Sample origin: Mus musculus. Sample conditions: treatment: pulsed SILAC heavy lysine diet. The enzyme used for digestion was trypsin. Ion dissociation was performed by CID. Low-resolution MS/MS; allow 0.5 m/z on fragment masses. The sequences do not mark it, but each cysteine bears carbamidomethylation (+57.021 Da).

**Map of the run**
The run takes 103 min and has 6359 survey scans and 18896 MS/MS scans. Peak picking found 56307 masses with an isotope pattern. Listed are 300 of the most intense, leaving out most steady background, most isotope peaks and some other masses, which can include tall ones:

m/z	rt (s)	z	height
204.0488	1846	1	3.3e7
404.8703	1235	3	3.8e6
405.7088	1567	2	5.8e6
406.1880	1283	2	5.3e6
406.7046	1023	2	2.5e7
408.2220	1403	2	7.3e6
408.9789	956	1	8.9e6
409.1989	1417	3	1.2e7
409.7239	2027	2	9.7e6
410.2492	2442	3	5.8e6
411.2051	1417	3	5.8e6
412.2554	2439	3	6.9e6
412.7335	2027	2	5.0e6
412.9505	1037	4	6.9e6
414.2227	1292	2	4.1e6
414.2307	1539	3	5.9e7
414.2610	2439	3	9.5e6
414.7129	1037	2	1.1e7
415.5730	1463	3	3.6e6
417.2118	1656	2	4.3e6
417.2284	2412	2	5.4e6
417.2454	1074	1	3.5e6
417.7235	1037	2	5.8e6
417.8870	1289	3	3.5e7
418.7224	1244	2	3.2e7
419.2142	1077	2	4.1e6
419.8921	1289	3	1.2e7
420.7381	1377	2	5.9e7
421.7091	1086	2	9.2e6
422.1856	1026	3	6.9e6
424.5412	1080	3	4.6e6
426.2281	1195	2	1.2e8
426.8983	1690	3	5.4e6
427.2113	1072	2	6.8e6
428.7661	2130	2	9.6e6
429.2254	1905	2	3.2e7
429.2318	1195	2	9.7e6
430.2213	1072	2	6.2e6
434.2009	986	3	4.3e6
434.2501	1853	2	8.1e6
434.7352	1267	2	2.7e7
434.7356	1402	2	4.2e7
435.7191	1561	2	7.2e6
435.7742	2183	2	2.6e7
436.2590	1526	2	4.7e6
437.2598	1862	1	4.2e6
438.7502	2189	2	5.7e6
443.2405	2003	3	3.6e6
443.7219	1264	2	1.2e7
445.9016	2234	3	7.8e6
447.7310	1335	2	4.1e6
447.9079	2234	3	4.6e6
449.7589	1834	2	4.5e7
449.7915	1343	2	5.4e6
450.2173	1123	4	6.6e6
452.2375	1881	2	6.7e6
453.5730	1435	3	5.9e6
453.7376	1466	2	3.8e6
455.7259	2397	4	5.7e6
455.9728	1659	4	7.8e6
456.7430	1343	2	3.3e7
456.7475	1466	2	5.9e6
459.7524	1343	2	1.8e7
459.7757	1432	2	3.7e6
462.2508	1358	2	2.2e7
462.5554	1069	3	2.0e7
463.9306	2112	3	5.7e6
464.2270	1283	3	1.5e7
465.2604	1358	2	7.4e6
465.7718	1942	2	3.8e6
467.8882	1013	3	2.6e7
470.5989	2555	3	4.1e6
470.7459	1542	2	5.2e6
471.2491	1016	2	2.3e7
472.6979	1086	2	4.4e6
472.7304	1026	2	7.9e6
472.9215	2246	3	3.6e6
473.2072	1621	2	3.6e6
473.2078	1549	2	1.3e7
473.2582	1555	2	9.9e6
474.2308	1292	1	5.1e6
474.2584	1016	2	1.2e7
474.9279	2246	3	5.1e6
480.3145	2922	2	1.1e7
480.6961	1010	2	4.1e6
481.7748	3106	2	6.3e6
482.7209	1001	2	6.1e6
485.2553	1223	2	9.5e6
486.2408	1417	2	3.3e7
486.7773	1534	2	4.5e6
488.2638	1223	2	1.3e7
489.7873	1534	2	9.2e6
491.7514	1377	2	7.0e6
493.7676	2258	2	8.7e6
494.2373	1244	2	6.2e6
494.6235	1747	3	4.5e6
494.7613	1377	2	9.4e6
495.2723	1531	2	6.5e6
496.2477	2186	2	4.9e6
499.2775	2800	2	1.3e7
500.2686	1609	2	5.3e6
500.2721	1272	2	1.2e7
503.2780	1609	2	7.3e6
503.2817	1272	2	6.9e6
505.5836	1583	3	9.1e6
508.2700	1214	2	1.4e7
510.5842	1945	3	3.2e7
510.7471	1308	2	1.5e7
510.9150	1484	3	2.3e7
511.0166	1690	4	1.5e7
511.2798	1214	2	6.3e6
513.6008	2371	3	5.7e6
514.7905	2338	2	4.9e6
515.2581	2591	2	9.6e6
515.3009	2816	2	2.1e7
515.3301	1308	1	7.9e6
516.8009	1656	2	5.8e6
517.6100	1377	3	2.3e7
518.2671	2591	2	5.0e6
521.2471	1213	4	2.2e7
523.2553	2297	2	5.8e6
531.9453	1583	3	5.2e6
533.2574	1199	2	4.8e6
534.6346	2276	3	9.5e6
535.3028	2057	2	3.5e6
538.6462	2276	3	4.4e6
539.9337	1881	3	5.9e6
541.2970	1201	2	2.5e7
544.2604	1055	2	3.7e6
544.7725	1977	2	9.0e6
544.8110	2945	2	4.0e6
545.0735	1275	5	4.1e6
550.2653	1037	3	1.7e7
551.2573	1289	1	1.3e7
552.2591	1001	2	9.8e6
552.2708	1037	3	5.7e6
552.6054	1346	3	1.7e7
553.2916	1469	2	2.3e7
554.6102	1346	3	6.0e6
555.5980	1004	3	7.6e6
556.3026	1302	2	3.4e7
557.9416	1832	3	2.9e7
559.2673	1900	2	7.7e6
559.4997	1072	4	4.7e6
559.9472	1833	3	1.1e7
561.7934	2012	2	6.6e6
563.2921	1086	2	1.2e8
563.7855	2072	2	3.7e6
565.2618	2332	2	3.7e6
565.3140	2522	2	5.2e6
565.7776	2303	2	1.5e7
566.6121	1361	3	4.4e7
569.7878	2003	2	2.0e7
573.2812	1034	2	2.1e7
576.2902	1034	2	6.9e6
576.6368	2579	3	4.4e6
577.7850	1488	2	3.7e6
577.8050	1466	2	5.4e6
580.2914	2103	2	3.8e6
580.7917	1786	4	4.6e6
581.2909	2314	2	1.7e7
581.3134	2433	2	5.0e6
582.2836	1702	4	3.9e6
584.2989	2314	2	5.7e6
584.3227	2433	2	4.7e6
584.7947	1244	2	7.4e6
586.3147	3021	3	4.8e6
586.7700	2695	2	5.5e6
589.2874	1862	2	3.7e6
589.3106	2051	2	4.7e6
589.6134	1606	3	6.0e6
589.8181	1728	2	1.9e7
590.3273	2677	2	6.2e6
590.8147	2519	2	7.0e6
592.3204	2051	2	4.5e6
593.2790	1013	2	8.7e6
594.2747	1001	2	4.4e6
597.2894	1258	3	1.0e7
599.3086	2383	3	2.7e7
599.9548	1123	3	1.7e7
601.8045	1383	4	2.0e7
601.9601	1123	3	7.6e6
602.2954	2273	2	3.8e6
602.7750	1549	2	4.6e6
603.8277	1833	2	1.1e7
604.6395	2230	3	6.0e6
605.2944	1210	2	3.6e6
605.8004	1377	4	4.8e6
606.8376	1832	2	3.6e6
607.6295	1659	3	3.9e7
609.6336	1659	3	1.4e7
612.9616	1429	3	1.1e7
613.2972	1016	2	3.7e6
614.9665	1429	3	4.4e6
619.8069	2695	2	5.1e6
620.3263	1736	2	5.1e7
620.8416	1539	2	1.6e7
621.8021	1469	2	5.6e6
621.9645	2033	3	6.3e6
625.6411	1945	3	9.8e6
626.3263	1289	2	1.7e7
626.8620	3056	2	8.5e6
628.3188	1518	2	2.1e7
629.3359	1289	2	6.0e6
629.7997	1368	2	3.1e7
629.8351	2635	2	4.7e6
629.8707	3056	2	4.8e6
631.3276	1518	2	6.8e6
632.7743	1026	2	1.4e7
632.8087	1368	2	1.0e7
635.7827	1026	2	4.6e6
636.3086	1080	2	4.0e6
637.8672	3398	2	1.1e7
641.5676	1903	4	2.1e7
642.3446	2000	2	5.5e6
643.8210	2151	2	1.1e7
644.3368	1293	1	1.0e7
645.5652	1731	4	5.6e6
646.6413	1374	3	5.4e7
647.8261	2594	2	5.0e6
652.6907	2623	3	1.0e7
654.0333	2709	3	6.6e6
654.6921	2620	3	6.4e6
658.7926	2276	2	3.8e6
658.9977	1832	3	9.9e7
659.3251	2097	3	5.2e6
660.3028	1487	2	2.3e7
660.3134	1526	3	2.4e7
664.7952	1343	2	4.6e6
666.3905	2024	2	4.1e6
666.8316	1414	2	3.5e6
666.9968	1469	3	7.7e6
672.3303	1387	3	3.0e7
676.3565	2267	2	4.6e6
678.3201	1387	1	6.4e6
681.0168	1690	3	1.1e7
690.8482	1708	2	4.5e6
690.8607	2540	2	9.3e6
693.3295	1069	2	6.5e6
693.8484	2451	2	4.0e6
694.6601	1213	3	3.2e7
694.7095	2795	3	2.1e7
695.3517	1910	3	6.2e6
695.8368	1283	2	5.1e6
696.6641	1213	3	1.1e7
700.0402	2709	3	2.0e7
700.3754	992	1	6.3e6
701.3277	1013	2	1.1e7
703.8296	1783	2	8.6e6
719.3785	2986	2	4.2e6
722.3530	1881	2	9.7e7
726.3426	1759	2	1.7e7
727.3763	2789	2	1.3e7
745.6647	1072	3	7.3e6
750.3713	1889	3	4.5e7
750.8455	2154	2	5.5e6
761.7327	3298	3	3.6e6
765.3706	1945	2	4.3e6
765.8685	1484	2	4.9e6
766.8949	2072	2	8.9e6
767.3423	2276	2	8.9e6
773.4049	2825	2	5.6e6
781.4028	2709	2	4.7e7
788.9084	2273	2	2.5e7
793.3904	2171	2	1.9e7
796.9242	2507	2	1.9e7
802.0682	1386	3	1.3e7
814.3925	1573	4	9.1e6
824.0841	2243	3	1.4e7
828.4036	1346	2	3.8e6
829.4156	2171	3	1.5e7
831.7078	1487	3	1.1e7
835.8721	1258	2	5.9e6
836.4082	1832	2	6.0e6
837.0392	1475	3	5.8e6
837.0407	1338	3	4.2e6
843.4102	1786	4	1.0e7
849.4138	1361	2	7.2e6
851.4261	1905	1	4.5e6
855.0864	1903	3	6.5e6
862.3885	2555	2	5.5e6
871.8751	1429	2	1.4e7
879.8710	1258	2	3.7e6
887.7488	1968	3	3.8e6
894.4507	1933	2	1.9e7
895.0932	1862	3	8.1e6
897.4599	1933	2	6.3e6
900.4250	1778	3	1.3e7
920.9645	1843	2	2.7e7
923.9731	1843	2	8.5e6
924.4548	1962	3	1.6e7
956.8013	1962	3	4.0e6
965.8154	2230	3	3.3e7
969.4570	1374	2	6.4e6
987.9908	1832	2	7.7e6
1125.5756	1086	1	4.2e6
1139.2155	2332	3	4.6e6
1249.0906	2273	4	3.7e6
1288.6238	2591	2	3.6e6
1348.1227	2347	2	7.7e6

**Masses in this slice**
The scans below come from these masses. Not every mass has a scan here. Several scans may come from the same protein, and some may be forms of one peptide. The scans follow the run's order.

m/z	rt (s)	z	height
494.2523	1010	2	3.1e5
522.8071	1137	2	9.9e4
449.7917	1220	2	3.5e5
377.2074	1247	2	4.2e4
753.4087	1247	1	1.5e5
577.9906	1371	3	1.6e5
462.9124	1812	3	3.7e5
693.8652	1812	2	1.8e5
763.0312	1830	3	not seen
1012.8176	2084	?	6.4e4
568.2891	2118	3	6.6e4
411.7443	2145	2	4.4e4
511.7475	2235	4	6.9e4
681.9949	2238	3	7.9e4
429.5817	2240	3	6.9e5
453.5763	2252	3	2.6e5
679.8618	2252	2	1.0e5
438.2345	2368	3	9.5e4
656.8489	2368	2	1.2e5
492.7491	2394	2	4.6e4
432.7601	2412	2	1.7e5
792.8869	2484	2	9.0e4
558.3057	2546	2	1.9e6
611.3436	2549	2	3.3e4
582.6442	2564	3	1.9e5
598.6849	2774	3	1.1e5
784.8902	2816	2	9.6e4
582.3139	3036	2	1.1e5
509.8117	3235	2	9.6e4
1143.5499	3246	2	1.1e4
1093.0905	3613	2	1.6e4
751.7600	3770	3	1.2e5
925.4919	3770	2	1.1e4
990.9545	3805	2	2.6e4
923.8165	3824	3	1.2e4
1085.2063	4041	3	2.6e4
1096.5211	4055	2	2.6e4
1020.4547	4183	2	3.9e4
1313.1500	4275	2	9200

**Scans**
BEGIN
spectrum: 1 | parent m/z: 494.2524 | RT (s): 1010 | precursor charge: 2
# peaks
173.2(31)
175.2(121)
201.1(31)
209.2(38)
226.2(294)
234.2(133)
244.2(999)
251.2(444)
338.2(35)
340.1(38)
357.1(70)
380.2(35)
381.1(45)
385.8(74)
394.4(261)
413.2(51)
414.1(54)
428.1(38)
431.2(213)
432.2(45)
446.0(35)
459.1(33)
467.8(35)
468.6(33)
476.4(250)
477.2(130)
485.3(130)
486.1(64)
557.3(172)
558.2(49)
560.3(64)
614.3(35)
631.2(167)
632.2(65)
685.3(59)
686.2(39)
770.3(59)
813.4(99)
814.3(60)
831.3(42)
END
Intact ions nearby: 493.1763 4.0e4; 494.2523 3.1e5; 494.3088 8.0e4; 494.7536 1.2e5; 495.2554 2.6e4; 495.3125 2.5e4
Possible identities:
  AERAEQQR [99%]
Peak labels: y1 at 175.2; y3 at 431.2; y4 at 560.3; y5 at 631.2; y6 2+ at 394.4; b2 at 201.1; b3 at 357.1; b4 at 428.1; b5 at 557.3; b6 at 685.3; b7 at 813.4; y3-H2O at 413.2; y3-NH3 at 414.1; y5-NH3 at 614.3; y6-NH3 at 770.3; b3-NH3 at 340.1; a2 at 173.2; p-H2O 2+ at 485.3; y3 M+1 at 432.2; b5 M+1 at 558.2; y5 M+1 at 632.2; b7 M+1 at 814.3

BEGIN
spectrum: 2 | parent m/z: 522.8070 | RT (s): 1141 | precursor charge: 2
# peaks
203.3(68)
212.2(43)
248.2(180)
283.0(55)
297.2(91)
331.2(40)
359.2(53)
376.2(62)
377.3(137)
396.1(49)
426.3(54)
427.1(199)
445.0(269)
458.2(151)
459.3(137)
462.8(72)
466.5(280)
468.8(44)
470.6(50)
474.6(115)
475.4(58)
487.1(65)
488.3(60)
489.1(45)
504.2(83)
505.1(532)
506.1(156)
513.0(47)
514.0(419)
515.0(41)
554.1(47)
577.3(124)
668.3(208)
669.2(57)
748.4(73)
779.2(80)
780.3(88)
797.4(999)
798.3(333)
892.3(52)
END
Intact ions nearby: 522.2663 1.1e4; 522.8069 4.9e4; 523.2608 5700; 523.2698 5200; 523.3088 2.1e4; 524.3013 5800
Possible identities:
  IK[+6.0201]ENSAVGSK[+6.0201] [99%]
Peak labels: y3 at 297.2; y4 at 396.1; y7 at 668.3; y8 at 797.4; y9 2+ at 466.5; b2 at 248.2; b3 at 377.3; b7 at 748.4; y8-NH3 at 780.3; b3-H2O at 359.2; p-H2O 2+ at 514.0; y7 M+1 at 669.2; y8 M+1 at 798.3

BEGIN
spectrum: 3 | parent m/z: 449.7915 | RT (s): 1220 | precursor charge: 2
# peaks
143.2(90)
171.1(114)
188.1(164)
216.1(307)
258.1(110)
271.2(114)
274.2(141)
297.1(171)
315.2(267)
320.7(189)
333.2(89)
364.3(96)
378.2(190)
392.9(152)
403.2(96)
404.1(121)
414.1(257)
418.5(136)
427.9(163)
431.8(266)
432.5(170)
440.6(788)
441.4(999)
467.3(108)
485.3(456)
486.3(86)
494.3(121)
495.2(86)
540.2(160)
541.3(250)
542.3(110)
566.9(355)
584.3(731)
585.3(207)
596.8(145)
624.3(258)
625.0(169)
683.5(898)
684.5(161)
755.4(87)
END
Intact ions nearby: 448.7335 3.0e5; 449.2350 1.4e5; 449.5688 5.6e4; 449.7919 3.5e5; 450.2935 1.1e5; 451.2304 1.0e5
Possible identities:
  NTVVPTK[+6.0201]K[+6.0201] [99%]
Peak labels: y4 at 485.3; y5 at 584.3; y6 at 683.5; y7 2+ at 392.9; b2 at 216.1; b3 at 315.2; b4 at 414.1; y4-H2O at 467.3; b3-H2O at 297.1; b5-NH3 at 494.3; a2 at 188.1; p-H2O 2+ at 440.6; y4 M+1 at 486.3; y5 M+1 at 585.3; y6 M+1 at 684.5

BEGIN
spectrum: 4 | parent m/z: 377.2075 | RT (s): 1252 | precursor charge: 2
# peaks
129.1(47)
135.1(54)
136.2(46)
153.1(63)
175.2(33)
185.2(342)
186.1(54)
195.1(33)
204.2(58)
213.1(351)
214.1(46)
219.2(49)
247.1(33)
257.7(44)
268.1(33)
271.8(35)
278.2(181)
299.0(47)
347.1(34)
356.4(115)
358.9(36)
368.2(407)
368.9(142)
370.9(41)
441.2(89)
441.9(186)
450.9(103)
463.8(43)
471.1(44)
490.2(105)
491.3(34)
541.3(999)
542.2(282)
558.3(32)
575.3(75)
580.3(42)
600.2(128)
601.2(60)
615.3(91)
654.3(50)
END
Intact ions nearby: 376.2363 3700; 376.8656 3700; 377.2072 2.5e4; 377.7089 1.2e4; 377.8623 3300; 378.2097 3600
Possible identities:
  VLSGEDK[+6.0201] [95%]
Peak labels: y1 at 153.1; y2 at 268.1; y5 at 541.3; y6 at 654.3; b2 at 213.1; y1-H2O at 135.1; b2-H2O at 195.1; a2 at 185.2; p-H2O 2+ at 368.2; y5 M+1 at 542.2

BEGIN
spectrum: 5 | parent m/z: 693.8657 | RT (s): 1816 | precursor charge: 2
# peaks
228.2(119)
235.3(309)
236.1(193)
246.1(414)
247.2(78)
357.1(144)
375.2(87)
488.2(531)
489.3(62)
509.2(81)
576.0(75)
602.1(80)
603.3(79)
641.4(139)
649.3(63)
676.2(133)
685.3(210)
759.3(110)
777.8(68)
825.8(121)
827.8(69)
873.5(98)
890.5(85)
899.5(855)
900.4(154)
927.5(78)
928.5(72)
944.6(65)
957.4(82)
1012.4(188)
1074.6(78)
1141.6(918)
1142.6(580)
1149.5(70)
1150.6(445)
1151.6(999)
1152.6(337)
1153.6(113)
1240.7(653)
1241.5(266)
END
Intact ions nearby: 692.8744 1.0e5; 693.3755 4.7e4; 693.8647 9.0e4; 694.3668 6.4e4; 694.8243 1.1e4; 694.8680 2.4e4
Possible identities:
  ALEEANRDLEVK [99%]
Peak labels: y2 at 246.1; y3 at 375.2; y4 at 488.2; y6 at 759.3; y7 at 873.5; y8 at 944.6; y10 2+ at 602.1; b8 at 899.5; b9 at 1012.4; b10 at 1141.6; b11 at 1240.7; y2-H2O at 228.2; y3-H2O at 357.1; y8-NH3 at 927.5; y11-H2O 2+ at 649.3; y4 M+1 at 489.3; b8 M+1 at 900.4; b10 M+1 at 1142.6; b11 M+1 at 1241.5

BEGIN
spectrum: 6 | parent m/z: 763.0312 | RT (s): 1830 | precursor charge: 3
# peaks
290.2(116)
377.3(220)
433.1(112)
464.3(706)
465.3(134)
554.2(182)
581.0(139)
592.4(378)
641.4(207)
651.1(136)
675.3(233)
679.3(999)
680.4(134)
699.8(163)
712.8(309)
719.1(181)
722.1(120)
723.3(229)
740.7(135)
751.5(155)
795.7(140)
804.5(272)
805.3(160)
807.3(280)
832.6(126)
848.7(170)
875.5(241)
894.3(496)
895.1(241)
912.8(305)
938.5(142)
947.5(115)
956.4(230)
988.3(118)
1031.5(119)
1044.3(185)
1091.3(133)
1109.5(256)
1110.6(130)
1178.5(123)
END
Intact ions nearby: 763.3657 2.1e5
Possible identities:
  SILKEQGSTSFSQSQSQSSRD [99%]
Peak labels: y2 at 290.2; y3 at 377.3; y4 at 464.3; y5 at 592.4; y6 at 679.3; y7 at 807.3; y8 at 894.3; y10 at 1109.5; y13 2+ at 723.3; y19 2+ at 1044.3; b10 at 1031.5; b16 2+ at 848.7; b17 2+ at 912.8; b18 2+ at 956.4; b20 3+ at 719.1; b11-H2O 2+ at 581.0; y4 M+1 at 465.3; y6 M+1 at 680.4; y8 M+1 at 895.1; y10 M+1 at 1110.6

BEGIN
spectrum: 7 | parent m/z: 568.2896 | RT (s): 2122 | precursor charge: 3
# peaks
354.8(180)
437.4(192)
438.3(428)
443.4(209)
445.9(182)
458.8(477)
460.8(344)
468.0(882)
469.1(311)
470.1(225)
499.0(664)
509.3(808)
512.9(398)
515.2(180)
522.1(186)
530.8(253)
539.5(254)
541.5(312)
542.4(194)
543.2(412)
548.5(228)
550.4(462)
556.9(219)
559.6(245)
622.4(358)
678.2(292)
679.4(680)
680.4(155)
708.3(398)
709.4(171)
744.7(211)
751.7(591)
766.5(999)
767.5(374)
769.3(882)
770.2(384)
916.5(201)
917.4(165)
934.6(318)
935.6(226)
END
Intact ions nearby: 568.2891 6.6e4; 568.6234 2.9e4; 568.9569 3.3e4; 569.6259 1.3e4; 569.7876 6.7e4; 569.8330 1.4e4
Possible identities:
  SNM[+15.9949]GHPEPASGLAALTK[+6.0201] [95%]
Peak labels: y4 at 438.3; y5 at 509.3; y6 at 622.4; y7 at 679.4; y8 at 766.5; y10 at 934.6; y10 2+ at 468.0; y14 2+ at 678.2; y15 2+ at 751.7; y16 3+ at 539.5; b5 at 543.2; b7 at 769.3; b10 2+ at 512.9; b11 2+ at 541.5; a5 at 515.2; y7 M+1 at 680.4; y8 M+1 at 767.5; b7 M+1 at 770.2; y10 M+1 at 935.6

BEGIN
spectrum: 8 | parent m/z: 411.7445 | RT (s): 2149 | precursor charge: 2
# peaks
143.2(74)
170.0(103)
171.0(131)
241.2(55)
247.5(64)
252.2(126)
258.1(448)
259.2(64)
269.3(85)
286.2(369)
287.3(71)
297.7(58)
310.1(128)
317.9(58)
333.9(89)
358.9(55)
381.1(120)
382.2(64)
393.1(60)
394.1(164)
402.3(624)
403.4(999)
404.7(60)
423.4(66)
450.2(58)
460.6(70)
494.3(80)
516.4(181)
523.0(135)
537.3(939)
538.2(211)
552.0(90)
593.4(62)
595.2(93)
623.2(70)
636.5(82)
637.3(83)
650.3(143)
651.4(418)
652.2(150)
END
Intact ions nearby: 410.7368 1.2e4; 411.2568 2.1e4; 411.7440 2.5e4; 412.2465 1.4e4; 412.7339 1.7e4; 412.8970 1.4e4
Possible identities:
  WVSSPLK[+6.0201] [95%]
Peak labels: y4 at 450.2; y5 at 537.3; y5 2+ at 269.3; y6 at 636.5; b2 at 286.2; a2 at 258.1; p-H2O 2+ at 402.3; y5 M+1 at 538.2

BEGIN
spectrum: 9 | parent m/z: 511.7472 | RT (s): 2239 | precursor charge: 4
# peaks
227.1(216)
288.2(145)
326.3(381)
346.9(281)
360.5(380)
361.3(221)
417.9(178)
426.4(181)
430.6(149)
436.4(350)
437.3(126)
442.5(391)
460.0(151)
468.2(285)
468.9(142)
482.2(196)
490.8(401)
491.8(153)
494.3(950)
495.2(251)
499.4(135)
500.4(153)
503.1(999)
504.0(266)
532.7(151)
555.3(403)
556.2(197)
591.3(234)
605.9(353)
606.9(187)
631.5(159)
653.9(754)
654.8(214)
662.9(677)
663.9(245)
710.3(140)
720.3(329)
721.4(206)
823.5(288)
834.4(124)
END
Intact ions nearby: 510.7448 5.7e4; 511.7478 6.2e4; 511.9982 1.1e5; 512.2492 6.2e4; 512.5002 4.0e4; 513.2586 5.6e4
Possible identities:
  K[+6.0201]PFDPENTEEAEFHVDK[+6.0201] [99%]
Peak labels: y5 2+ at 326.3; y7 2+ at 426.4; y8 2+ at 490.8; y9 2+ at 555.3; y10 2+ at 605.9; y11 2+ at 662.9; y11 3+ at 442.5; b4 at 494.3; b5 at 591.3; b6 at 720.3; b6 2+ at 360.5; b7 at 834.4; b7 2+ at 417.9; b8 2+ at 468.2; b9 2+ at 532.7; b4 M+1 at 495.2

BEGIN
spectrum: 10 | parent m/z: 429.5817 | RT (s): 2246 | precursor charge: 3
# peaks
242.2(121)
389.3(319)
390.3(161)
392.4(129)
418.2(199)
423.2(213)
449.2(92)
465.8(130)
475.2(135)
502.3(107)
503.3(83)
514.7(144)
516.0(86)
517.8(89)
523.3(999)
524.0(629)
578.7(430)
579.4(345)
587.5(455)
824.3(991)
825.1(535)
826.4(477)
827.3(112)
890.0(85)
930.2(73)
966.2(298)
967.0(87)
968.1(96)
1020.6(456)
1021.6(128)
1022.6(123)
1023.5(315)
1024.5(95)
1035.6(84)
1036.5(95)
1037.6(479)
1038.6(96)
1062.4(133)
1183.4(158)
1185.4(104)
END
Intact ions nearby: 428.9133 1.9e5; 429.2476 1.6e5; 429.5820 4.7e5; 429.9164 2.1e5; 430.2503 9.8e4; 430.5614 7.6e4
Possible identities: not identified

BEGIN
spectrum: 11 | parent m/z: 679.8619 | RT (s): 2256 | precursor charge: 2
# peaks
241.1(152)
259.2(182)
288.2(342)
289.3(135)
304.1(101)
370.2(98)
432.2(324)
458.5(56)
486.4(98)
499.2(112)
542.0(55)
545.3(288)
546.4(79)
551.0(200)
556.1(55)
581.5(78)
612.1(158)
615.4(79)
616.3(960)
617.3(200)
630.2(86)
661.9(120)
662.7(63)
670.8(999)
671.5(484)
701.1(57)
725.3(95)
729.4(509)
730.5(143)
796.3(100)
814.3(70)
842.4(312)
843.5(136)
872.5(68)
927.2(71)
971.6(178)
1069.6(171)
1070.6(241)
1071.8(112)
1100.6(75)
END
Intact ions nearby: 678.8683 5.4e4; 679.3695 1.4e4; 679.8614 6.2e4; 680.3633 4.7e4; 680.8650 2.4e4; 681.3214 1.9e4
Possible identities:
  EEEELIALKER [99%]
Peak labels: y2 at 304.1; y3 at 432.2; y4 at 545.3; y5 at 616.3; y6 at 729.4; y7 at 842.4; y8 at 971.6; y8 2+ at 486.4; y9 at 1100.6; y9 2+ at 551.0; y10 2+ at 615.4; b5 at 630.2; b7 at 814.3; y9-H2O 2+ at 542.0; b2-H2O at 241.1; b3-H2O at 370.2; b4-H2O at 499.2; b6-H2O at 725.3; b7-H2O at 796.3; p-H2O 2+ at 670.8; y4 M+1 at 546.4; y5 M+1 at 617.3; y6 M+1 at 730.5; y7 M+1 at 843.5

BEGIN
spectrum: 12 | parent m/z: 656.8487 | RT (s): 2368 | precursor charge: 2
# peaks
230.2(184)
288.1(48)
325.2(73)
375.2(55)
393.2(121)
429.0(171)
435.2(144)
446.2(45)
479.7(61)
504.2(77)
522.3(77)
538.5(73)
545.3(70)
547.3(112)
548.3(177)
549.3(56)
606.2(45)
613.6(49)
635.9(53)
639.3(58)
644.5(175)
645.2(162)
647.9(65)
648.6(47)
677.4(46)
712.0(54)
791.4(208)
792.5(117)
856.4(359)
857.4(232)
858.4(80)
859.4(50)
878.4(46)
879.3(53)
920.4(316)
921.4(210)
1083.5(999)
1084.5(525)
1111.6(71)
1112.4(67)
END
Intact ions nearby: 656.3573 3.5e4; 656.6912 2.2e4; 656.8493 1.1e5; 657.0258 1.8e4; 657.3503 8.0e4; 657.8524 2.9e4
Possible identities:
  TKYENELFLR [99%]
Peak labels: y2 at 288.1; y3 at 435.2; y4 at 548.3; y5 at 677.4; y6 at 791.4; y7 at 920.4; y8 at 1083.5; y9 2+ at 606.2; b2 at 230.2; b3 at 393.2; b4 at 522.3; b7 at 878.4; b3-H2O at 375.2; b4-H2O at 504.2; p-H2O 2+ at 647.9; y4 M+1 at 549.3; y6 M+1 at 792.5; y7 M+1 at 921.4; y8 M+1 at 1084.5

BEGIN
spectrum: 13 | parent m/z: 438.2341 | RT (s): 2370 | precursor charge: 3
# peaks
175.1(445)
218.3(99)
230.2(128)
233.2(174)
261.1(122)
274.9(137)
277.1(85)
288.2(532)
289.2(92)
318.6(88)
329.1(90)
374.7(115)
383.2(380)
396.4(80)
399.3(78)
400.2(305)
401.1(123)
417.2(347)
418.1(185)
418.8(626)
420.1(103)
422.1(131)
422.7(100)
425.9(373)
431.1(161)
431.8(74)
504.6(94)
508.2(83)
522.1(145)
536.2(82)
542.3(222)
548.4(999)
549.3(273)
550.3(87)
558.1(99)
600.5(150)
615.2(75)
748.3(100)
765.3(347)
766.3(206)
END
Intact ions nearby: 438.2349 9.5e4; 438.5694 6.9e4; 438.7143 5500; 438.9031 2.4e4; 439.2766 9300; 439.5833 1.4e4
Same neutral mass as scan 12, in a different charge state and at about the same time. The peaks in common include that scan's b2, b4, y2 and y4.
Possible identities:
  TKYENELFLR [99%]
Peak labels: y1 at 175.1; y2 at 288.2; y3 2+ at 218.3; y4 at 548.4; y4 2+ at 274.9; y6 2+ at 396.4; y8 2+ at 542.3; b2 at 230.2; b4 at 522.1; b5 2+ at 318.6; b6 at 765.3; b6 2+ at 383.2; y3-H2O at 417.2; y4 M+1 at 549.3; b6 M+1 at 766.3

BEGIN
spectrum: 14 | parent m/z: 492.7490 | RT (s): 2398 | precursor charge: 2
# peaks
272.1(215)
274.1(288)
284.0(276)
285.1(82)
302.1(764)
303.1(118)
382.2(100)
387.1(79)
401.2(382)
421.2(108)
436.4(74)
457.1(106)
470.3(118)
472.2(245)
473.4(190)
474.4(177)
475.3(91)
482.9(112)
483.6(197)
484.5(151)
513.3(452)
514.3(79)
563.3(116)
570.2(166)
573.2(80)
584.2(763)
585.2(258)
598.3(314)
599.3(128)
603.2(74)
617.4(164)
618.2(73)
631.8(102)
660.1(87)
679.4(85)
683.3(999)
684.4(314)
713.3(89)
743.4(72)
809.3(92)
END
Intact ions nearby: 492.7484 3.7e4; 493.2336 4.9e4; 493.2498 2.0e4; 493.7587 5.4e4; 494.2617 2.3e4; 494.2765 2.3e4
Possible identities:
  DWVAMQTK[+6.0201] [99%]
Peak labels: y3 at 382.2; y4 at 513.3; y5 at 584.2; y6 at 683.3; b2 at 302.1; b3 at 401.2; b4 at 472.2; b5 at 603.2; b2-H2O at 284.0; b6-H2O at 713.3; a2 at 274.1; p-H2O 2+ at 483.6; y4 M+1 at 514.3; y6 M+1 at 684.4

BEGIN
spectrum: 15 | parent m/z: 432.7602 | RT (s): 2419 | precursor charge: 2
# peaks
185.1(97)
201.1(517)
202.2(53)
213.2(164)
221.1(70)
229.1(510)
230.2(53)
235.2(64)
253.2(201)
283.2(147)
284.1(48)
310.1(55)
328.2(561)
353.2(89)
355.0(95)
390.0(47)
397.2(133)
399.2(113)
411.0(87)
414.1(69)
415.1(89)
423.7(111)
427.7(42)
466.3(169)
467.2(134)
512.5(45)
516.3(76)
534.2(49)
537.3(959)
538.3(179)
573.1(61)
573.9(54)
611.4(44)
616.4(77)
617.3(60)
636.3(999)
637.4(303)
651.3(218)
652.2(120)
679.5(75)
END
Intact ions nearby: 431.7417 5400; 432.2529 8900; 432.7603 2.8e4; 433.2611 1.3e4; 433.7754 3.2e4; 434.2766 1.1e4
Possible identities:
  DLVAIEAK[+6.0201] [98%]
Peak labels: y3 at 353.2; y4 at 466.3; y5 at 537.3; y6 at 636.3; b2 at 229.1; b3 at 328.2; b4 at 399.2; b3-H2O at 310.1; a2 at 201.1; p-H2O 2+ at 423.7; y5 M+1 at 538.3; y6 M+1 at 637.4

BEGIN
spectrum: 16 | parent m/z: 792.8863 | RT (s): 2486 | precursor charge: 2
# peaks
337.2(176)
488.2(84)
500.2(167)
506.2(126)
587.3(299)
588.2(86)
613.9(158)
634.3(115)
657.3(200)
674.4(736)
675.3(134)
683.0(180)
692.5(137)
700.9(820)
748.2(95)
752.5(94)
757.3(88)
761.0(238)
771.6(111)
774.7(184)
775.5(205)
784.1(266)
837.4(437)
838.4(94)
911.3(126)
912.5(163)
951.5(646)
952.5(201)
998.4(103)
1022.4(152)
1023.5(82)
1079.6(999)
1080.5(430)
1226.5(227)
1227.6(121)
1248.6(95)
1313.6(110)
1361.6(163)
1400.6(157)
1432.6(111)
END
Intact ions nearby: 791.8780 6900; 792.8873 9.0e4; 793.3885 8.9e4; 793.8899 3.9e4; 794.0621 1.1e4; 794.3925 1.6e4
Possible identities:
  ALSSM[+15.9949]GANYSSYLAK[+6.0201] [99%]
Peak labels: y3 at 337.2; y4 at 500.2; y5 at 587.3; y6 at 674.4; y7 at 837.4; y8 at 951.5; y9 at 1022.4; y10 at 1079.6; y11 at 1226.5; y11 2+ at 613.9; y12 at 1313.6; y13 at 1400.6; y13 2+ at 700.9; y14 2+ at 757.3; b5 at 506.2; b7 at 634.3; b8 at 748.2; b9 at 911.3; b10 at 998.4; b12 at 1248.6; b13 at 1361.6; b14 at 1432.6; b5-H2O at 488.2; y6-NH3 or y12 2+ at 657.3; p-H2O 2+ at 784.1; y5 M+1 at 588.2; y6 M+1 at 675.3; y7 M+1 at 838.4; y8 M+1 at 952.5; y9 M+1 at 1023.5; y10 M+1 at 1080.5; y11 M+1 at 1227.6

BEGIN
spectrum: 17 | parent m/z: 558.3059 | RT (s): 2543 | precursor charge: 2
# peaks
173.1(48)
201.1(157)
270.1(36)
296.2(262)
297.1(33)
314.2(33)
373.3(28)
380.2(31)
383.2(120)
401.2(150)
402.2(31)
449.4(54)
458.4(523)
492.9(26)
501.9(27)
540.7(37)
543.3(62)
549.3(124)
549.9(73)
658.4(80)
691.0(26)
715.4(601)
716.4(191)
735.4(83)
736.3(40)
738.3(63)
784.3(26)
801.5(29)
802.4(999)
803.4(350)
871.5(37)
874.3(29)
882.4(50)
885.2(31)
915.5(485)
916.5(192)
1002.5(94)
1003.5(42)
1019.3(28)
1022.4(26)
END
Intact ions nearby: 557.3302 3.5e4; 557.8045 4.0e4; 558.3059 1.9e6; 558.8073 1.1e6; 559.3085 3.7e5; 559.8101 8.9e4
Possible identities:
  LSISGDYNLK[+6.0201] [99%]
Peak labels: y3 at 380.2; y4 at 543.3; y5 at 658.4; y6 at 715.4; y7 at 802.4; y8 at 915.5; y9 at 1002.5; y9 2+ at 501.9; b2 at 201.1; b3 at 314.2; b4 at 401.2; y7-H2O at 784.3; b3-H2O at 296.2; b4-H2O at 383.2; a2 at 173.1; a4 at 373.3; y8 2+ or b5 at 458.4; p-H2O 2+ at 549.3; b4 M+1 at 402.2; y6 M+1 at 716.4; y7 M+1 at 803.4; y8 M+1 at 916.5; y9 M+1 at 1003.5

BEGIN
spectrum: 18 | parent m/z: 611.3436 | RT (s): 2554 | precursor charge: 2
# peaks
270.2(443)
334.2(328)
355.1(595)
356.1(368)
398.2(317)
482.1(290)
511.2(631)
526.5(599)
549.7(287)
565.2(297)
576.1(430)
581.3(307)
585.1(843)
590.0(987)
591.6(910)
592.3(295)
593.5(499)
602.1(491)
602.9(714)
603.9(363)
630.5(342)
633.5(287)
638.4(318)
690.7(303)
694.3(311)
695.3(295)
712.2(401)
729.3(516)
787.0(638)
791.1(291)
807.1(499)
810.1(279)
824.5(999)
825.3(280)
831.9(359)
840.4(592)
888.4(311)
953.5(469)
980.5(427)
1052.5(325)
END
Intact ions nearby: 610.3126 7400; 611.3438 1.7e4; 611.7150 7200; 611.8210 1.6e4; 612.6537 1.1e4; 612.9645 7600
Possible identities:
  GLAGVENVSELK[+6.0201] [99%]
Peak labels: y4 at 482.1; y5 at 581.3; y7 at 824.5; y9 at 980.5; y10 2+ at 526.5; b5 at 398.2; p-H2O 2+ at 602.1; y7 M+1 at 825.3

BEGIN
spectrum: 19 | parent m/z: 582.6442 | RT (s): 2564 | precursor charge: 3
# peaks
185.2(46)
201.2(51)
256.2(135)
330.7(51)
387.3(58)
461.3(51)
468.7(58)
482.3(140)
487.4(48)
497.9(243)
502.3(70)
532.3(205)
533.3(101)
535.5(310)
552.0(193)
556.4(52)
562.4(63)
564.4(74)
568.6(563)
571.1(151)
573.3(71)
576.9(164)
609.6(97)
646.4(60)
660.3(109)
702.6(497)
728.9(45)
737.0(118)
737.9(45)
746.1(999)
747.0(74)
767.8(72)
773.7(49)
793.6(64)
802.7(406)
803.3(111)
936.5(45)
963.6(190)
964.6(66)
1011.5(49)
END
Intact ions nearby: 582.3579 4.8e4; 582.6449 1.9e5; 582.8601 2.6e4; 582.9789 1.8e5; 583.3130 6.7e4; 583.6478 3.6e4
Possible identities:
  [+43.0058]-VLSGEDKSNIKAAWGK [75%]
Peak labels: y4 at 461.3; y5 at 532.3; y6 at 660.3; y6 2+ at 330.7; y10 2+ at 552.0; y11 2+ at 609.6; y13 2+ at 702.6; y13 3+ at 468.7; y14 2+ at 746.1; y14 3+ at 497.9; y15 2+ at 802.7; y15 3+ at 535.5; b2 at 256.2; b9 2+ at 487.4; y14-H2O 2+ at 737.0; y15-H2O 2+ at 793.6; p-H2O 3+ at 576.9

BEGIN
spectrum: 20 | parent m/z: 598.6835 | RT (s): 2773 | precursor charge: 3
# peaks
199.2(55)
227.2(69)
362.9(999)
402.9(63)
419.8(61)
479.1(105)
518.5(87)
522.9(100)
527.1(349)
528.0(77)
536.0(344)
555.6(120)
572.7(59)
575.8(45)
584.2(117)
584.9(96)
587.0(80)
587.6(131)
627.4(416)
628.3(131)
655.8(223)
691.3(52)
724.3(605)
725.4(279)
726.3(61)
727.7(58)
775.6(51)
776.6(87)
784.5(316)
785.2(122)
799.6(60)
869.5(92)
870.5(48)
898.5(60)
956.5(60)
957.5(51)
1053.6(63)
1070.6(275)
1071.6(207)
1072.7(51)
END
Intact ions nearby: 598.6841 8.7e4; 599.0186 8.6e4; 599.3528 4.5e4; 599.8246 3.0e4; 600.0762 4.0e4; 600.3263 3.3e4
Possible identities:
  ILIRPLYSNPPLNGAR [90%]
Peak labels: y6 at 627.4; y7 at 724.3; y7 2+ at 362.9; y8 2+ at 419.8; y14 2+ at 784.5; b2 at 227.2; b7 at 869.5; b8 at 956.5; b8 2+ at 479.1; b9 at 1070.6; b9 2+ at 536.0; b10 2+ at 584.2; b9-NH3 at 1053.6; a2 at 199.2; y6 M+1 at 628.3; y7 M+1 at 725.4; b7 M+1 at 870.5; b9 M+1 at 1071.6

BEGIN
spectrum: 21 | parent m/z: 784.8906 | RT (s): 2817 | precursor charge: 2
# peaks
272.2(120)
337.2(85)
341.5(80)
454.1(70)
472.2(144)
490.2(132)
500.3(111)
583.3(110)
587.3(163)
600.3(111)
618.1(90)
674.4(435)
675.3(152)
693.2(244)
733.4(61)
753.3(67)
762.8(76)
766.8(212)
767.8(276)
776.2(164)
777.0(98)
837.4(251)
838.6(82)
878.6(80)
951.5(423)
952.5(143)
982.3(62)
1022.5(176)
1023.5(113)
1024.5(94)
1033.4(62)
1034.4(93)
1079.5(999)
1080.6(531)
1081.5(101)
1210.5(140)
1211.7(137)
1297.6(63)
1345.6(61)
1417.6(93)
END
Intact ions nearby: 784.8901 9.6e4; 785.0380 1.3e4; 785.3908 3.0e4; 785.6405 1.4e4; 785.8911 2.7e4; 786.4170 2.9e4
Relative to scan 16, the neutral mass is about 15.99 Da lighter. Shared peaks include that scan's y3, y4, y5, y6, y7, y8, y9 and y10. Shifted by that mass: scan 16's b5 to 490.2, b10 to 982.3, b13 to 1345.6, y11 to 1210.5, y12 to 1297.6.
Possible identities:
  ALSSMGANYSSYLAK[+6.0201] [99%]
Peak labels: y3 at 337.2; y4 at 500.3; y5 at 587.3; y6 at 674.4; y7 at 837.4; y8 at 951.5; y9 at 1022.5; y10 at 1079.5; y11 at 1210.5; y12 at 1297.6; b3 at 272.2; b5 at 490.2; b10 at 982.3; b13 at 1345.6; b5-H2O at 472.2; b7-H2O at 600.3; y6 M+1 at 675.3; y7 M+1 at 838.6; y8 M+1 at 952.5; y9 M+1 at 1023.5; y10 M+1 at 1080.6

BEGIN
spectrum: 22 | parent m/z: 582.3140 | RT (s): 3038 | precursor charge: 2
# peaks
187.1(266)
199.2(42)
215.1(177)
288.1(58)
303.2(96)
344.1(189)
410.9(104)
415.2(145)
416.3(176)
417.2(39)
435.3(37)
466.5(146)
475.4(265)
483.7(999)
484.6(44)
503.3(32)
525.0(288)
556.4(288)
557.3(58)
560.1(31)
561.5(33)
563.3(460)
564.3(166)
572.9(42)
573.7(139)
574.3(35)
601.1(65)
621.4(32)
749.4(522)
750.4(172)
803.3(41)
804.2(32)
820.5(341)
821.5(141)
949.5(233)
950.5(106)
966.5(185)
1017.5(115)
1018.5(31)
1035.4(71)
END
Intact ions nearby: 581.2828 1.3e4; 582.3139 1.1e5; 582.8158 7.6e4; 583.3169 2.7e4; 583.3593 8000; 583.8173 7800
Possible identities:
  DVEAWFLRK [99%]
Peak labels: y2 at 303.2; y3 at 416.3; y4 at 563.3; y5 at 749.4; y6 at 820.5; y6 2+ at 410.9; y7 at 949.5; y7 2+ at 475.4; y8 2+ at 525.0; b2 at 215.1; b3 at 344.1; b4 at 415.2; b5 at 601.1; b8 at 1017.5; a2 at 187.1; y3 M+1 at 417.2; y4 M+1 at 564.3; y5 M+1 at 750.4; y6 M+1 at 821.5; y7 M+1 at 950.5; b8 M+1 at 1018.5

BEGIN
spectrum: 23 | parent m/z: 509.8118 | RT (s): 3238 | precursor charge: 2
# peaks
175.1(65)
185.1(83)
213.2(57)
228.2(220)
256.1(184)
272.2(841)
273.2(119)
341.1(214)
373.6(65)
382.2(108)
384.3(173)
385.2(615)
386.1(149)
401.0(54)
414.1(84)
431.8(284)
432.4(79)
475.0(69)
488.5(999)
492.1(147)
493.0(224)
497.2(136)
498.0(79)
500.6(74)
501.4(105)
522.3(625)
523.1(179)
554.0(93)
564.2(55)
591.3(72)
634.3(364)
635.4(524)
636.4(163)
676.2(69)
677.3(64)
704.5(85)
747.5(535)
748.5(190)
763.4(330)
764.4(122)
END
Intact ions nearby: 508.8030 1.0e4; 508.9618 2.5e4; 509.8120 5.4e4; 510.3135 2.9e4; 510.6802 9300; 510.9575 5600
Possible identities:
  [+43.0058]-LVQIHIPR [90%]
Peak labels: y1 at 175.1; y2 at 272.2; y3 at 385.2; y4 at 522.3; y5 at 635.4; y6 at 763.4; y6 2+ at 382.2; y7 2+ at 431.8; b2 at 256.1; b3 at 384.3; b4 at 497.2; b5 at 634.3; b6 at 747.5; a2 at 228.2; y3 M+1 at 386.1; y4 M+1 at 523.1; y5 M+1 at 636.4; b6 M+1 at 748.5; y6 M+1 at 764.4

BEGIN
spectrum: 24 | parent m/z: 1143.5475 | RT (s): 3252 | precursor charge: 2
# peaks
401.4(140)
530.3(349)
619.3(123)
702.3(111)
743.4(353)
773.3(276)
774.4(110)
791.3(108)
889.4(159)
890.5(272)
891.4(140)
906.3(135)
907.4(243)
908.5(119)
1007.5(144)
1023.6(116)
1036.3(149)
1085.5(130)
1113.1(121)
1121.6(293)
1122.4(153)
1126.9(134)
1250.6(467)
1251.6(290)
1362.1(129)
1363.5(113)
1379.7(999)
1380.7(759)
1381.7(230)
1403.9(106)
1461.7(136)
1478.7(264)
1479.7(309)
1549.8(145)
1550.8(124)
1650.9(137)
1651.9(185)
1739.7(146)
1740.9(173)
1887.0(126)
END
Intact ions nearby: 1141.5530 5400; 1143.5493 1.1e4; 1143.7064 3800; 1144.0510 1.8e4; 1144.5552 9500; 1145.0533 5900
Possible identities:
  QNTYETAVEENTYNVEILR [99%]
Peak labels: y3 at 401.4; y4 at 530.3; y6 at 743.4; y7 at 906.3; y8 at 1007.5; y9 at 1121.6; y10 at 1250.6; y11 at 1379.7; y12 at 1478.7; y13 at 1549.8; y14 at 1650.9; b8 at 907.4; b9 at 1036.3; y12-NH3 at 1461.7; b5-NH3 at 619.3; b7-NH3 at 791.3; b8-H2O at 889.4; b12-NH3 at 1363.5; b15-NH3 at 1739.7; b8-NH3 or y15 2+ at 890.5; b8 M+1 at 908.5; y9 M+1 at 1122.4; y10 M+1 at 1251.6; y11 M+1 at 1380.7; y13 M+1 at 1550.8; b15-NH3 M+1 at 1740.9

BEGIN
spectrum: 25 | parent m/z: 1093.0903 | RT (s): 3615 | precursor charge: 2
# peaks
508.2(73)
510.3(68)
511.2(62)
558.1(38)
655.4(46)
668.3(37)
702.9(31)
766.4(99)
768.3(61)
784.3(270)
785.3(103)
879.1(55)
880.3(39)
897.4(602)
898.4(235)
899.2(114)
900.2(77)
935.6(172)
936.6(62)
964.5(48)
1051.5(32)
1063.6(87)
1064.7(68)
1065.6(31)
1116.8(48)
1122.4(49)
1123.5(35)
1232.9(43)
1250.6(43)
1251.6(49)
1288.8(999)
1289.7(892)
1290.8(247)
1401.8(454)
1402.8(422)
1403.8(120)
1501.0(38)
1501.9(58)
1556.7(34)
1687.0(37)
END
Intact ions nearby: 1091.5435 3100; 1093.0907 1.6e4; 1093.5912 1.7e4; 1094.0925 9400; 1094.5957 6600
Possible identities:
  EEEPEAVLPGAQPTLISAISK[+6.0201] [90%]
Peak labels: y9 at 935.6; y10 at 1063.6; y13 at 1288.8; y14 at 1401.8; y15 at 1501.0; b7 at 784.3; b8 at 897.4; b10 at 1051.5; b11 at 1122.4; b12 at 1250.6; y11-H2O at 1116.8; b6-NH3 at 668.3; b7-H2O at 766.4; b7 M+1 at 785.3; b8 M+1 at 898.4; y9 M+1 at 936.6; y10 M+1 at 1064.7; b11 M+1 at 1123.5; y13 M+1 at 1289.7; y14 M+1 at 1402.8

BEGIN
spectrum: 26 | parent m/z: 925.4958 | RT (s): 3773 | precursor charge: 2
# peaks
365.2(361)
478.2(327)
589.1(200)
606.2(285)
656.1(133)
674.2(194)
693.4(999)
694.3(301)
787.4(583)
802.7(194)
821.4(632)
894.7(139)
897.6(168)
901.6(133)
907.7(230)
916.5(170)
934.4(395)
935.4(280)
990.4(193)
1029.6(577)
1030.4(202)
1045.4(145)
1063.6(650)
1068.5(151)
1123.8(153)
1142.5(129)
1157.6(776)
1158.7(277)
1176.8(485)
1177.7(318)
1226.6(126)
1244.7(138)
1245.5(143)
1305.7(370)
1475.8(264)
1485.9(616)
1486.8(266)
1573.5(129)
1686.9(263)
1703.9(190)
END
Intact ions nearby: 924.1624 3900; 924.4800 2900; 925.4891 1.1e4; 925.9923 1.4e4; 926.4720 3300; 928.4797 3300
Possible identities:
  VFQGLEIELQSQLSMK [90%]
Peak labels: y3 at 365.2; y4 at 478.2; y5 at 606.2; y6 at 693.4; y7 at 821.4; y8 at 934.4; y9 at 1063.6; y10 at 1176.8; y11 at 1305.7; y13 at 1475.8; y14 2+ at 802.7; b6 at 674.2; b7 at 787.4; b9 at 1029.6; b10 at 1157.6; b11 at 1244.7; b13 at 1485.9; b15 at 1703.9; b11-H2O at 1226.6; b15-NH3 at 1686.9; y10 2+ or y5-NH3 at 589.1; y6 M+1 at 694.3; y8 M+1 at 935.4; b9 M+1 at 1030.4; y10 M+1 at 1177.7; b13 M+1 at 1486.8

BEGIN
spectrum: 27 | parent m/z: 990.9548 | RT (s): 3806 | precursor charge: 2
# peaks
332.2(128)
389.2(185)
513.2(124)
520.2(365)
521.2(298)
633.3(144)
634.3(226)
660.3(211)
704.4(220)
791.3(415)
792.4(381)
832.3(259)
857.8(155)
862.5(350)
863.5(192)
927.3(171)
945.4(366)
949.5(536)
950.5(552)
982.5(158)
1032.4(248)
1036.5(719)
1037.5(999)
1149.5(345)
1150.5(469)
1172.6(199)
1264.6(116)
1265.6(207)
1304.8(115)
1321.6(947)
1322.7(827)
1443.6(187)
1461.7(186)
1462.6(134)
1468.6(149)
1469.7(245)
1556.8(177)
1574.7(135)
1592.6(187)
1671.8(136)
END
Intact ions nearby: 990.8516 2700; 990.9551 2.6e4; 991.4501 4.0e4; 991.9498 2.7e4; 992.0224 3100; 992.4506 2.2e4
Possible identities:
  YFDSFGDLSSASAIMGNAK [99%]
Peak labels: y3 at 332.2; y4 at 389.2; y5 at 520.2; y6 at 633.3; y7 at 704.4; y8 at 791.3; y9 at 862.5; y10 at 949.5; y11 at 1036.5; y12 at 1149.5; y13 at 1264.6; y14 at 1321.6; y15 at 1468.6; b4 at 513.2; b5 at 660.3; b7 at 832.3; b8 at 945.4; b9 at 1032.4; b14 at 1461.7; b15 at 1592.6; b8-H2O at 927.3; b11-H2O at 1172.6; b14-H2O at 1443.6; b15-H2O at 1574.7; y9 M+1 at 863.5; y14 M+1 at 1322.7; b14 M+1 at 1462.6

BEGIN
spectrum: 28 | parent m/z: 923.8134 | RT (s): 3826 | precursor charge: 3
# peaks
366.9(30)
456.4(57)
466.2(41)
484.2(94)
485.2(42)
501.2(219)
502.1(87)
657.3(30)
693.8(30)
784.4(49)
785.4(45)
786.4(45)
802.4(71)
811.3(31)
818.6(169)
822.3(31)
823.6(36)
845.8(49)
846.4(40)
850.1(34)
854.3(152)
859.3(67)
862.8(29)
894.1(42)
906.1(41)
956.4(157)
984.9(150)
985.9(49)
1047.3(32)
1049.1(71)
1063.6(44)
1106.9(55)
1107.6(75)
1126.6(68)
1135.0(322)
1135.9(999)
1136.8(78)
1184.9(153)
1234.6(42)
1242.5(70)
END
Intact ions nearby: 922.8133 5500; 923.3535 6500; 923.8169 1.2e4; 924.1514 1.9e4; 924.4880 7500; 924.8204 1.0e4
Possible identities:
  DATNVGDEGGFAPNILENK[+6.0201]EALELLK[+6.0201] [90%]
Peak labels: y14 2+ at 818.6; y15 2+ at 854.3; y17 2+ at 956.4; y18 2+ at 984.9; y19 2+ at 1049.1; y20 2+ at 1106.9; y21 2+ at 1135.0; y22 2+ at 1184.9; b5 at 501.2; b8 at 802.4; b9 at 859.3; b11 at 1063.6; b5-NH3 at 484.2; b5 M+1 at 502.1

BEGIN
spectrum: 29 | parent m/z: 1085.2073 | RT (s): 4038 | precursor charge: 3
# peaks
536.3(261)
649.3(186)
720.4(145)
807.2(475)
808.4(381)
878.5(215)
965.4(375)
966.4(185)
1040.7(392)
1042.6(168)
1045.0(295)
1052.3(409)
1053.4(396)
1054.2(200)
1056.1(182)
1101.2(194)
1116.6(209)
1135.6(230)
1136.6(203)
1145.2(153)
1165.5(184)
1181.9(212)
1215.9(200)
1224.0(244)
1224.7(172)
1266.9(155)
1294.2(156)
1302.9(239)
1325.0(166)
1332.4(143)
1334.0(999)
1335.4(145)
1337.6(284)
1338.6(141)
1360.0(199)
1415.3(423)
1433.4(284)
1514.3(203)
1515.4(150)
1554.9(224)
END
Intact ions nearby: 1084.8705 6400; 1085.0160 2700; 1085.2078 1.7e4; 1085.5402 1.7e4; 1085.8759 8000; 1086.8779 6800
Possible identities:
  LLVVYPWTQ[+0.9840]RYFDSFGDLSSASAIM[+15.9949]GNAK [40%]
  LLVVYPWTQRYFDSFGDLSSASAIM[+15.9949]GNAK with an M+1 precursor [35%]
The extra dalton could be deamidation or an isotope peak.
Peak labels for the leading candidate: y5 at 536.3; y6 at 649.3; y7 at 720.4; y8 at 807.2; y9 at 878.5; y10 at 965.4; y11 at 1052.3; y12 at 1165.5; y14 at 1337.6; y24 2+ at 1334.0; y25 2+ at 1415.3; y27 2+ at 1514.3; b17 2+ at 1045.0; b19 2+ at 1145.2; b21 2+ at 1224.0; b23 2+ at 1302.9; b24 2+ at 1360.0; b25 2+ at 1433.4; b23-H2O 2+ at 1294.2; y10 M+1 at 966.4; y14 M+1 at 1338.6

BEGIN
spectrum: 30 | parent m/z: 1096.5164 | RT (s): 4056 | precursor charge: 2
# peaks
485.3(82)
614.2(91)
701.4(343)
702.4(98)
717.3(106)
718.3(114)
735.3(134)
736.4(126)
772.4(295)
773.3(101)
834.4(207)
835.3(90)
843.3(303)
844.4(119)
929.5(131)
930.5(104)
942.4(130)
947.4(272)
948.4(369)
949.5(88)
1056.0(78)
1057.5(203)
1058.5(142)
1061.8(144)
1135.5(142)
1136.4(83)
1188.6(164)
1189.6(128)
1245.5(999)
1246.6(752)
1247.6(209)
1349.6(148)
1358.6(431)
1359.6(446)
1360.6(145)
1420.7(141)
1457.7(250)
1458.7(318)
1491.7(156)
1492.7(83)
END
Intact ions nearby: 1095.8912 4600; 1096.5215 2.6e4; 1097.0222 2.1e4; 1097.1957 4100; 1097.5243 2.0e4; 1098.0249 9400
Possible identities:
  AGYTDQVVIGMDVAASEFYR [99%]
Peak labels: y3 at 485.3; y4 at 614.2; y5 at 701.4; y6 at 772.4; y7 at 843.3; y8 at 942.4; y9 at 1057.5; y10 at 1188.6; y11 at 1245.5; y12 at 1358.6; y13 at 1457.7; b7 at 735.3; b8 at 834.4; b9 at 947.4; b11 at 1135.5; b13 at 1349.6; b14 at 1420.7; b15 at 1491.7; b7-H2O at 717.3; b7-NH3 at 718.3; b9-H2O at 929.5; y5 M+1 at 702.4; y6 M+1 at 773.3; b8 M+1 at 835.3; y7 M+1 at 844.4; y9 M+1 at 1058.5; b11 M+1 at 1136.4; y10 M+1 at 1189.6; y11 M+1 at 1246.6; y12 M+1 at 1359.6; b15 M+1 at 1492.7

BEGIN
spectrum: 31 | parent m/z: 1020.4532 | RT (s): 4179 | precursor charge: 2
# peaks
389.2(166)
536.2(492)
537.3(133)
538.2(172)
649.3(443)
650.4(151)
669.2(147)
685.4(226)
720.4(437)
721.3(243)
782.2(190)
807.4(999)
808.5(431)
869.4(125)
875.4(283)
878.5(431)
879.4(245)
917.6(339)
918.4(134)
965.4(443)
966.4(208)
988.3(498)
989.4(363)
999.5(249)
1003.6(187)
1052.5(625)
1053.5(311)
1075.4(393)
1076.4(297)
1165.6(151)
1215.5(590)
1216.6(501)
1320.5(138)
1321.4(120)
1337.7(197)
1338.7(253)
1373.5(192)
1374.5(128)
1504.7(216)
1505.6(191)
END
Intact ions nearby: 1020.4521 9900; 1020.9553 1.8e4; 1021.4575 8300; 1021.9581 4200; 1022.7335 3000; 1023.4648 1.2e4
Possible identities:
  [+43.0058]-YFDSFGDLSSASAIM[+15.9949]GNAK [80%]
Peak labels: y4 at 389.2; y5 at 536.2; y6 at 649.3; y7 at 720.4; y8 at 807.4; y9 at 878.5; y10 at 965.4; y11 at 1052.5; y12 at 1165.6; y14 at 1337.7; y14 2+ at 669.2; y18 2+ at 917.6; b7 at 875.4; b8 at 988.3; b9 at 1075.4; b12 at 1320.5; b14 at 1504.7; b4-H2O at 538.2; b5-H2O at 685.4; b11-H2O at 1215.5; b13-H2O at 1373.5; y5 M+1 at 537.3; y6 M+1 at 650.4; y7 M+1 at 721.3; y8 M+1 at 808.5; y9 M+1 at 879.4; y10 M+1 at 966.4; b8 M+1 at 989.4; y11 M+1 at 1053.5; b9 M+1 at 1076.4; b11-H2O M+1 at 1216.6; b12 M+1 at 1321.4; b13-H2O M+1 at 1374.5; b14 M+1 at 1505.6

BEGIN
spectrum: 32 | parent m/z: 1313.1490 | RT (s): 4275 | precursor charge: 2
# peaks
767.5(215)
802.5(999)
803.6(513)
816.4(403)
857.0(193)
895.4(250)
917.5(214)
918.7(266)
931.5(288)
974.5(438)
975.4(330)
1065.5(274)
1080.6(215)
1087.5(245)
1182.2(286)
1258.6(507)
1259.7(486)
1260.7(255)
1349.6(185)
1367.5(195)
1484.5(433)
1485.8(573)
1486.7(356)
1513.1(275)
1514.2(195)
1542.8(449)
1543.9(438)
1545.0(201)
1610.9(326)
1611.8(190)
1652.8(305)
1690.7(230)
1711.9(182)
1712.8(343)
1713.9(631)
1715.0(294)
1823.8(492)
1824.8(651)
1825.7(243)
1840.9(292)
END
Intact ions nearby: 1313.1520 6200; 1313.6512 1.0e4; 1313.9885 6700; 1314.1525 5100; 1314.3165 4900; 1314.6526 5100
Possible identities:
  FDGFGGGFGAGLGGGLGGGIGDGLLVGSEK [90%]
Peak labels: y8 at 802.5; y9 at 917.5; y10 at 974.5; y11 at 1087.5; y14 at 1258.6; y17 at 1485.8; y18 at 1542.8; y20 at 1712.8; y20 2+ at 857.0; y22 at 1840.9; y28 2+ at 1182.2; b16 at 1367.5; b22 at 1823.8; b10-H2O at 895.4; b12-H2O at 1065.5; b16-H2O at 1349.6; b21-H2O at 1690.7; y8 M+1 at 803.6; y10 M+1 at 975.4; y14 M+1 at 1259.7; y17 M+1 at 1486.7; y18 M+1 at 1543.9; b22 M+1 at 1824.8

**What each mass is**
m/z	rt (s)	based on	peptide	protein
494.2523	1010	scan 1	AERAEQQR	Tnnt3 (or a close relative)
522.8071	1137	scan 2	IK[+6.0201]ENSAVGSK[+6.0201]	Dsc3
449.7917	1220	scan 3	NTVVPTK[+6.0201]K[+6.0201]	Hspa5
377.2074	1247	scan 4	VLSGEDK[+6.0201]	Hba (or a close relative)
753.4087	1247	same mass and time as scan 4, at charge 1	VLSGEDK[+6.0201]	Hba (or a close relative)
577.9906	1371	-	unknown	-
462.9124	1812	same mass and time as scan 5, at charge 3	ALEEANRDLEVK	Krt16 (or a close relative)
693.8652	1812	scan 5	ALEEANRDLEVK	Krt16 (or a close relative)
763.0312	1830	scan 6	SILKEQGSTSFSQSQSQSSRD	Krt16 (or a close relative)
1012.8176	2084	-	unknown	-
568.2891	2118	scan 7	SNM[+15.9949]GHPEPASGLAALTK[+6.0201]	Fasn
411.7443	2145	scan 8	WVSSPLK[+6.0201]	Fasn (or a close relative)
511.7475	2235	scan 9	K[+6.0201]PFDPENTEEAEFHVDK[+6.0201]	Serpina1b
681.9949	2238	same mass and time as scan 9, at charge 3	K[+6.0201]PFDPENTEEAEFHVDK[+6.0201]	Serpina1b
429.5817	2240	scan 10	unknown	-
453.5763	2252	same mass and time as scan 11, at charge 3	EEEELIALKER	Tnnt3
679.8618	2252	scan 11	EEEELIALKER	Tnnt3
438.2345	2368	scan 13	TKYENELFLR	Krt16 (or a close relative)
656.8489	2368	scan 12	TKYENELFLR	Krt16 (or a close relative)
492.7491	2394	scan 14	DWVAMQTK[+6.0201]	Cox4i1
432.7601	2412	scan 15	DLVAIEAK[+6.0201]	Sptbn1
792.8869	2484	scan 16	ALSSM[+15.9949]GANYSSYLAK[+6.0201]	Tnnt3
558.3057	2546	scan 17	LSISGDYNLK[+6.0201]	Serpina1b
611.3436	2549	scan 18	GLAGVENVSELK[+6.0201]	Pygm
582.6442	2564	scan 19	[+43.0058]-VLSGEDKSNIKAAWGK (uncertain)	Hba (or a close relative), if the peptide is right
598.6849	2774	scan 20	ILIRPLYSNPPLNGAR	Got2
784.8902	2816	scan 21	ALSSMGANYSSYLAK[+6.0201]	Tnnt3
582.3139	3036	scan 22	DVEAWFLRK	Krt16 (or a close relative)
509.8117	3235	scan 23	[+43.0058]-LVQIHIPR	Serpina1b
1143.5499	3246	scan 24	QNTYETAVEENTYNVEILR	Dsc3
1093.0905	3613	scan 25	EEEPEAVLPGAQPTLISAISK[+6.0201]	Fasn
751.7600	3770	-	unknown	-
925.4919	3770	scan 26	VFQGLEIELQSQLSMK	Krt16 (or a close relative)
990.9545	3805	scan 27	YFDSFGDLSSASAIMGNAK	Hbb-bs
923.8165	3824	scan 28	DATNVGDEGGFAPNILENK[+6.0201]EALELLK[+6.0201]	Eno1
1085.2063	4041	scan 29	LLVVYPWTQ[+0.9840]RYFDSFGDLSSASAIM[+15.9949]GNAK (only a guess)	Hbb-bs, if the peptide is right
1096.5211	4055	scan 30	AGYTDQVVIGMDVAASEFYR	Eno1
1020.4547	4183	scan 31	[+43.0058]-YFDSFGDLSSASAIM[+15.9949]GNAK (uncertain)	Hbb-bs, if the peptide is right
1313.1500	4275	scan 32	FDGFGGGFGAGLGGGLGGGIGDGLLVGSEK	Krt16 (or a close relative)

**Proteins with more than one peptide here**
- Scans 1, 11, 16 and 21: 3 peptides of Troponin T, fast skeletal muscle (Tnnt3, Q9QZ47). These scans cover residues 99-109, 115-122 and 160-174 of its 272 residues. 1 of the peptides could also come from a close relative.
- Scans 2 and 24: 2 peptides of Desmocollin-3 (Dsc3, P55850). These scans cover residues 357-375 and 481-490 of its 896 residues.
- Scans 5, 6, 12, 13, 22, 26 and 32: 6 peptides of Keratin, type I cytoskeletal 16 (Krt16, Q9Z2K1). These scans cover residues 85-114, 133-144, 200-209, 299-307, 335-350 and 449-469 of its 469 residues.
- Scans 7, 8 and 25: 3 peptides of Fatty acid synthase (Fasn, P19096). These scans cover residues 327-343, 1539-1545 and 1851-1871 of its 2504 residues. 1 of the peptides could also come from a close relative.
- Scans 9, 17 and 23: 3 peptides of Alpha-1-antitrypsin 1-2 (Serpina1b, P22599). These scans cover residues 214-230 and 301-318 of its 413 residues.
- Scans 28 and 30: 2 peptides of Alpha-enolase (Eno1, P17182). These scans cover residues 203-228 and 234-253 of its 434 residues.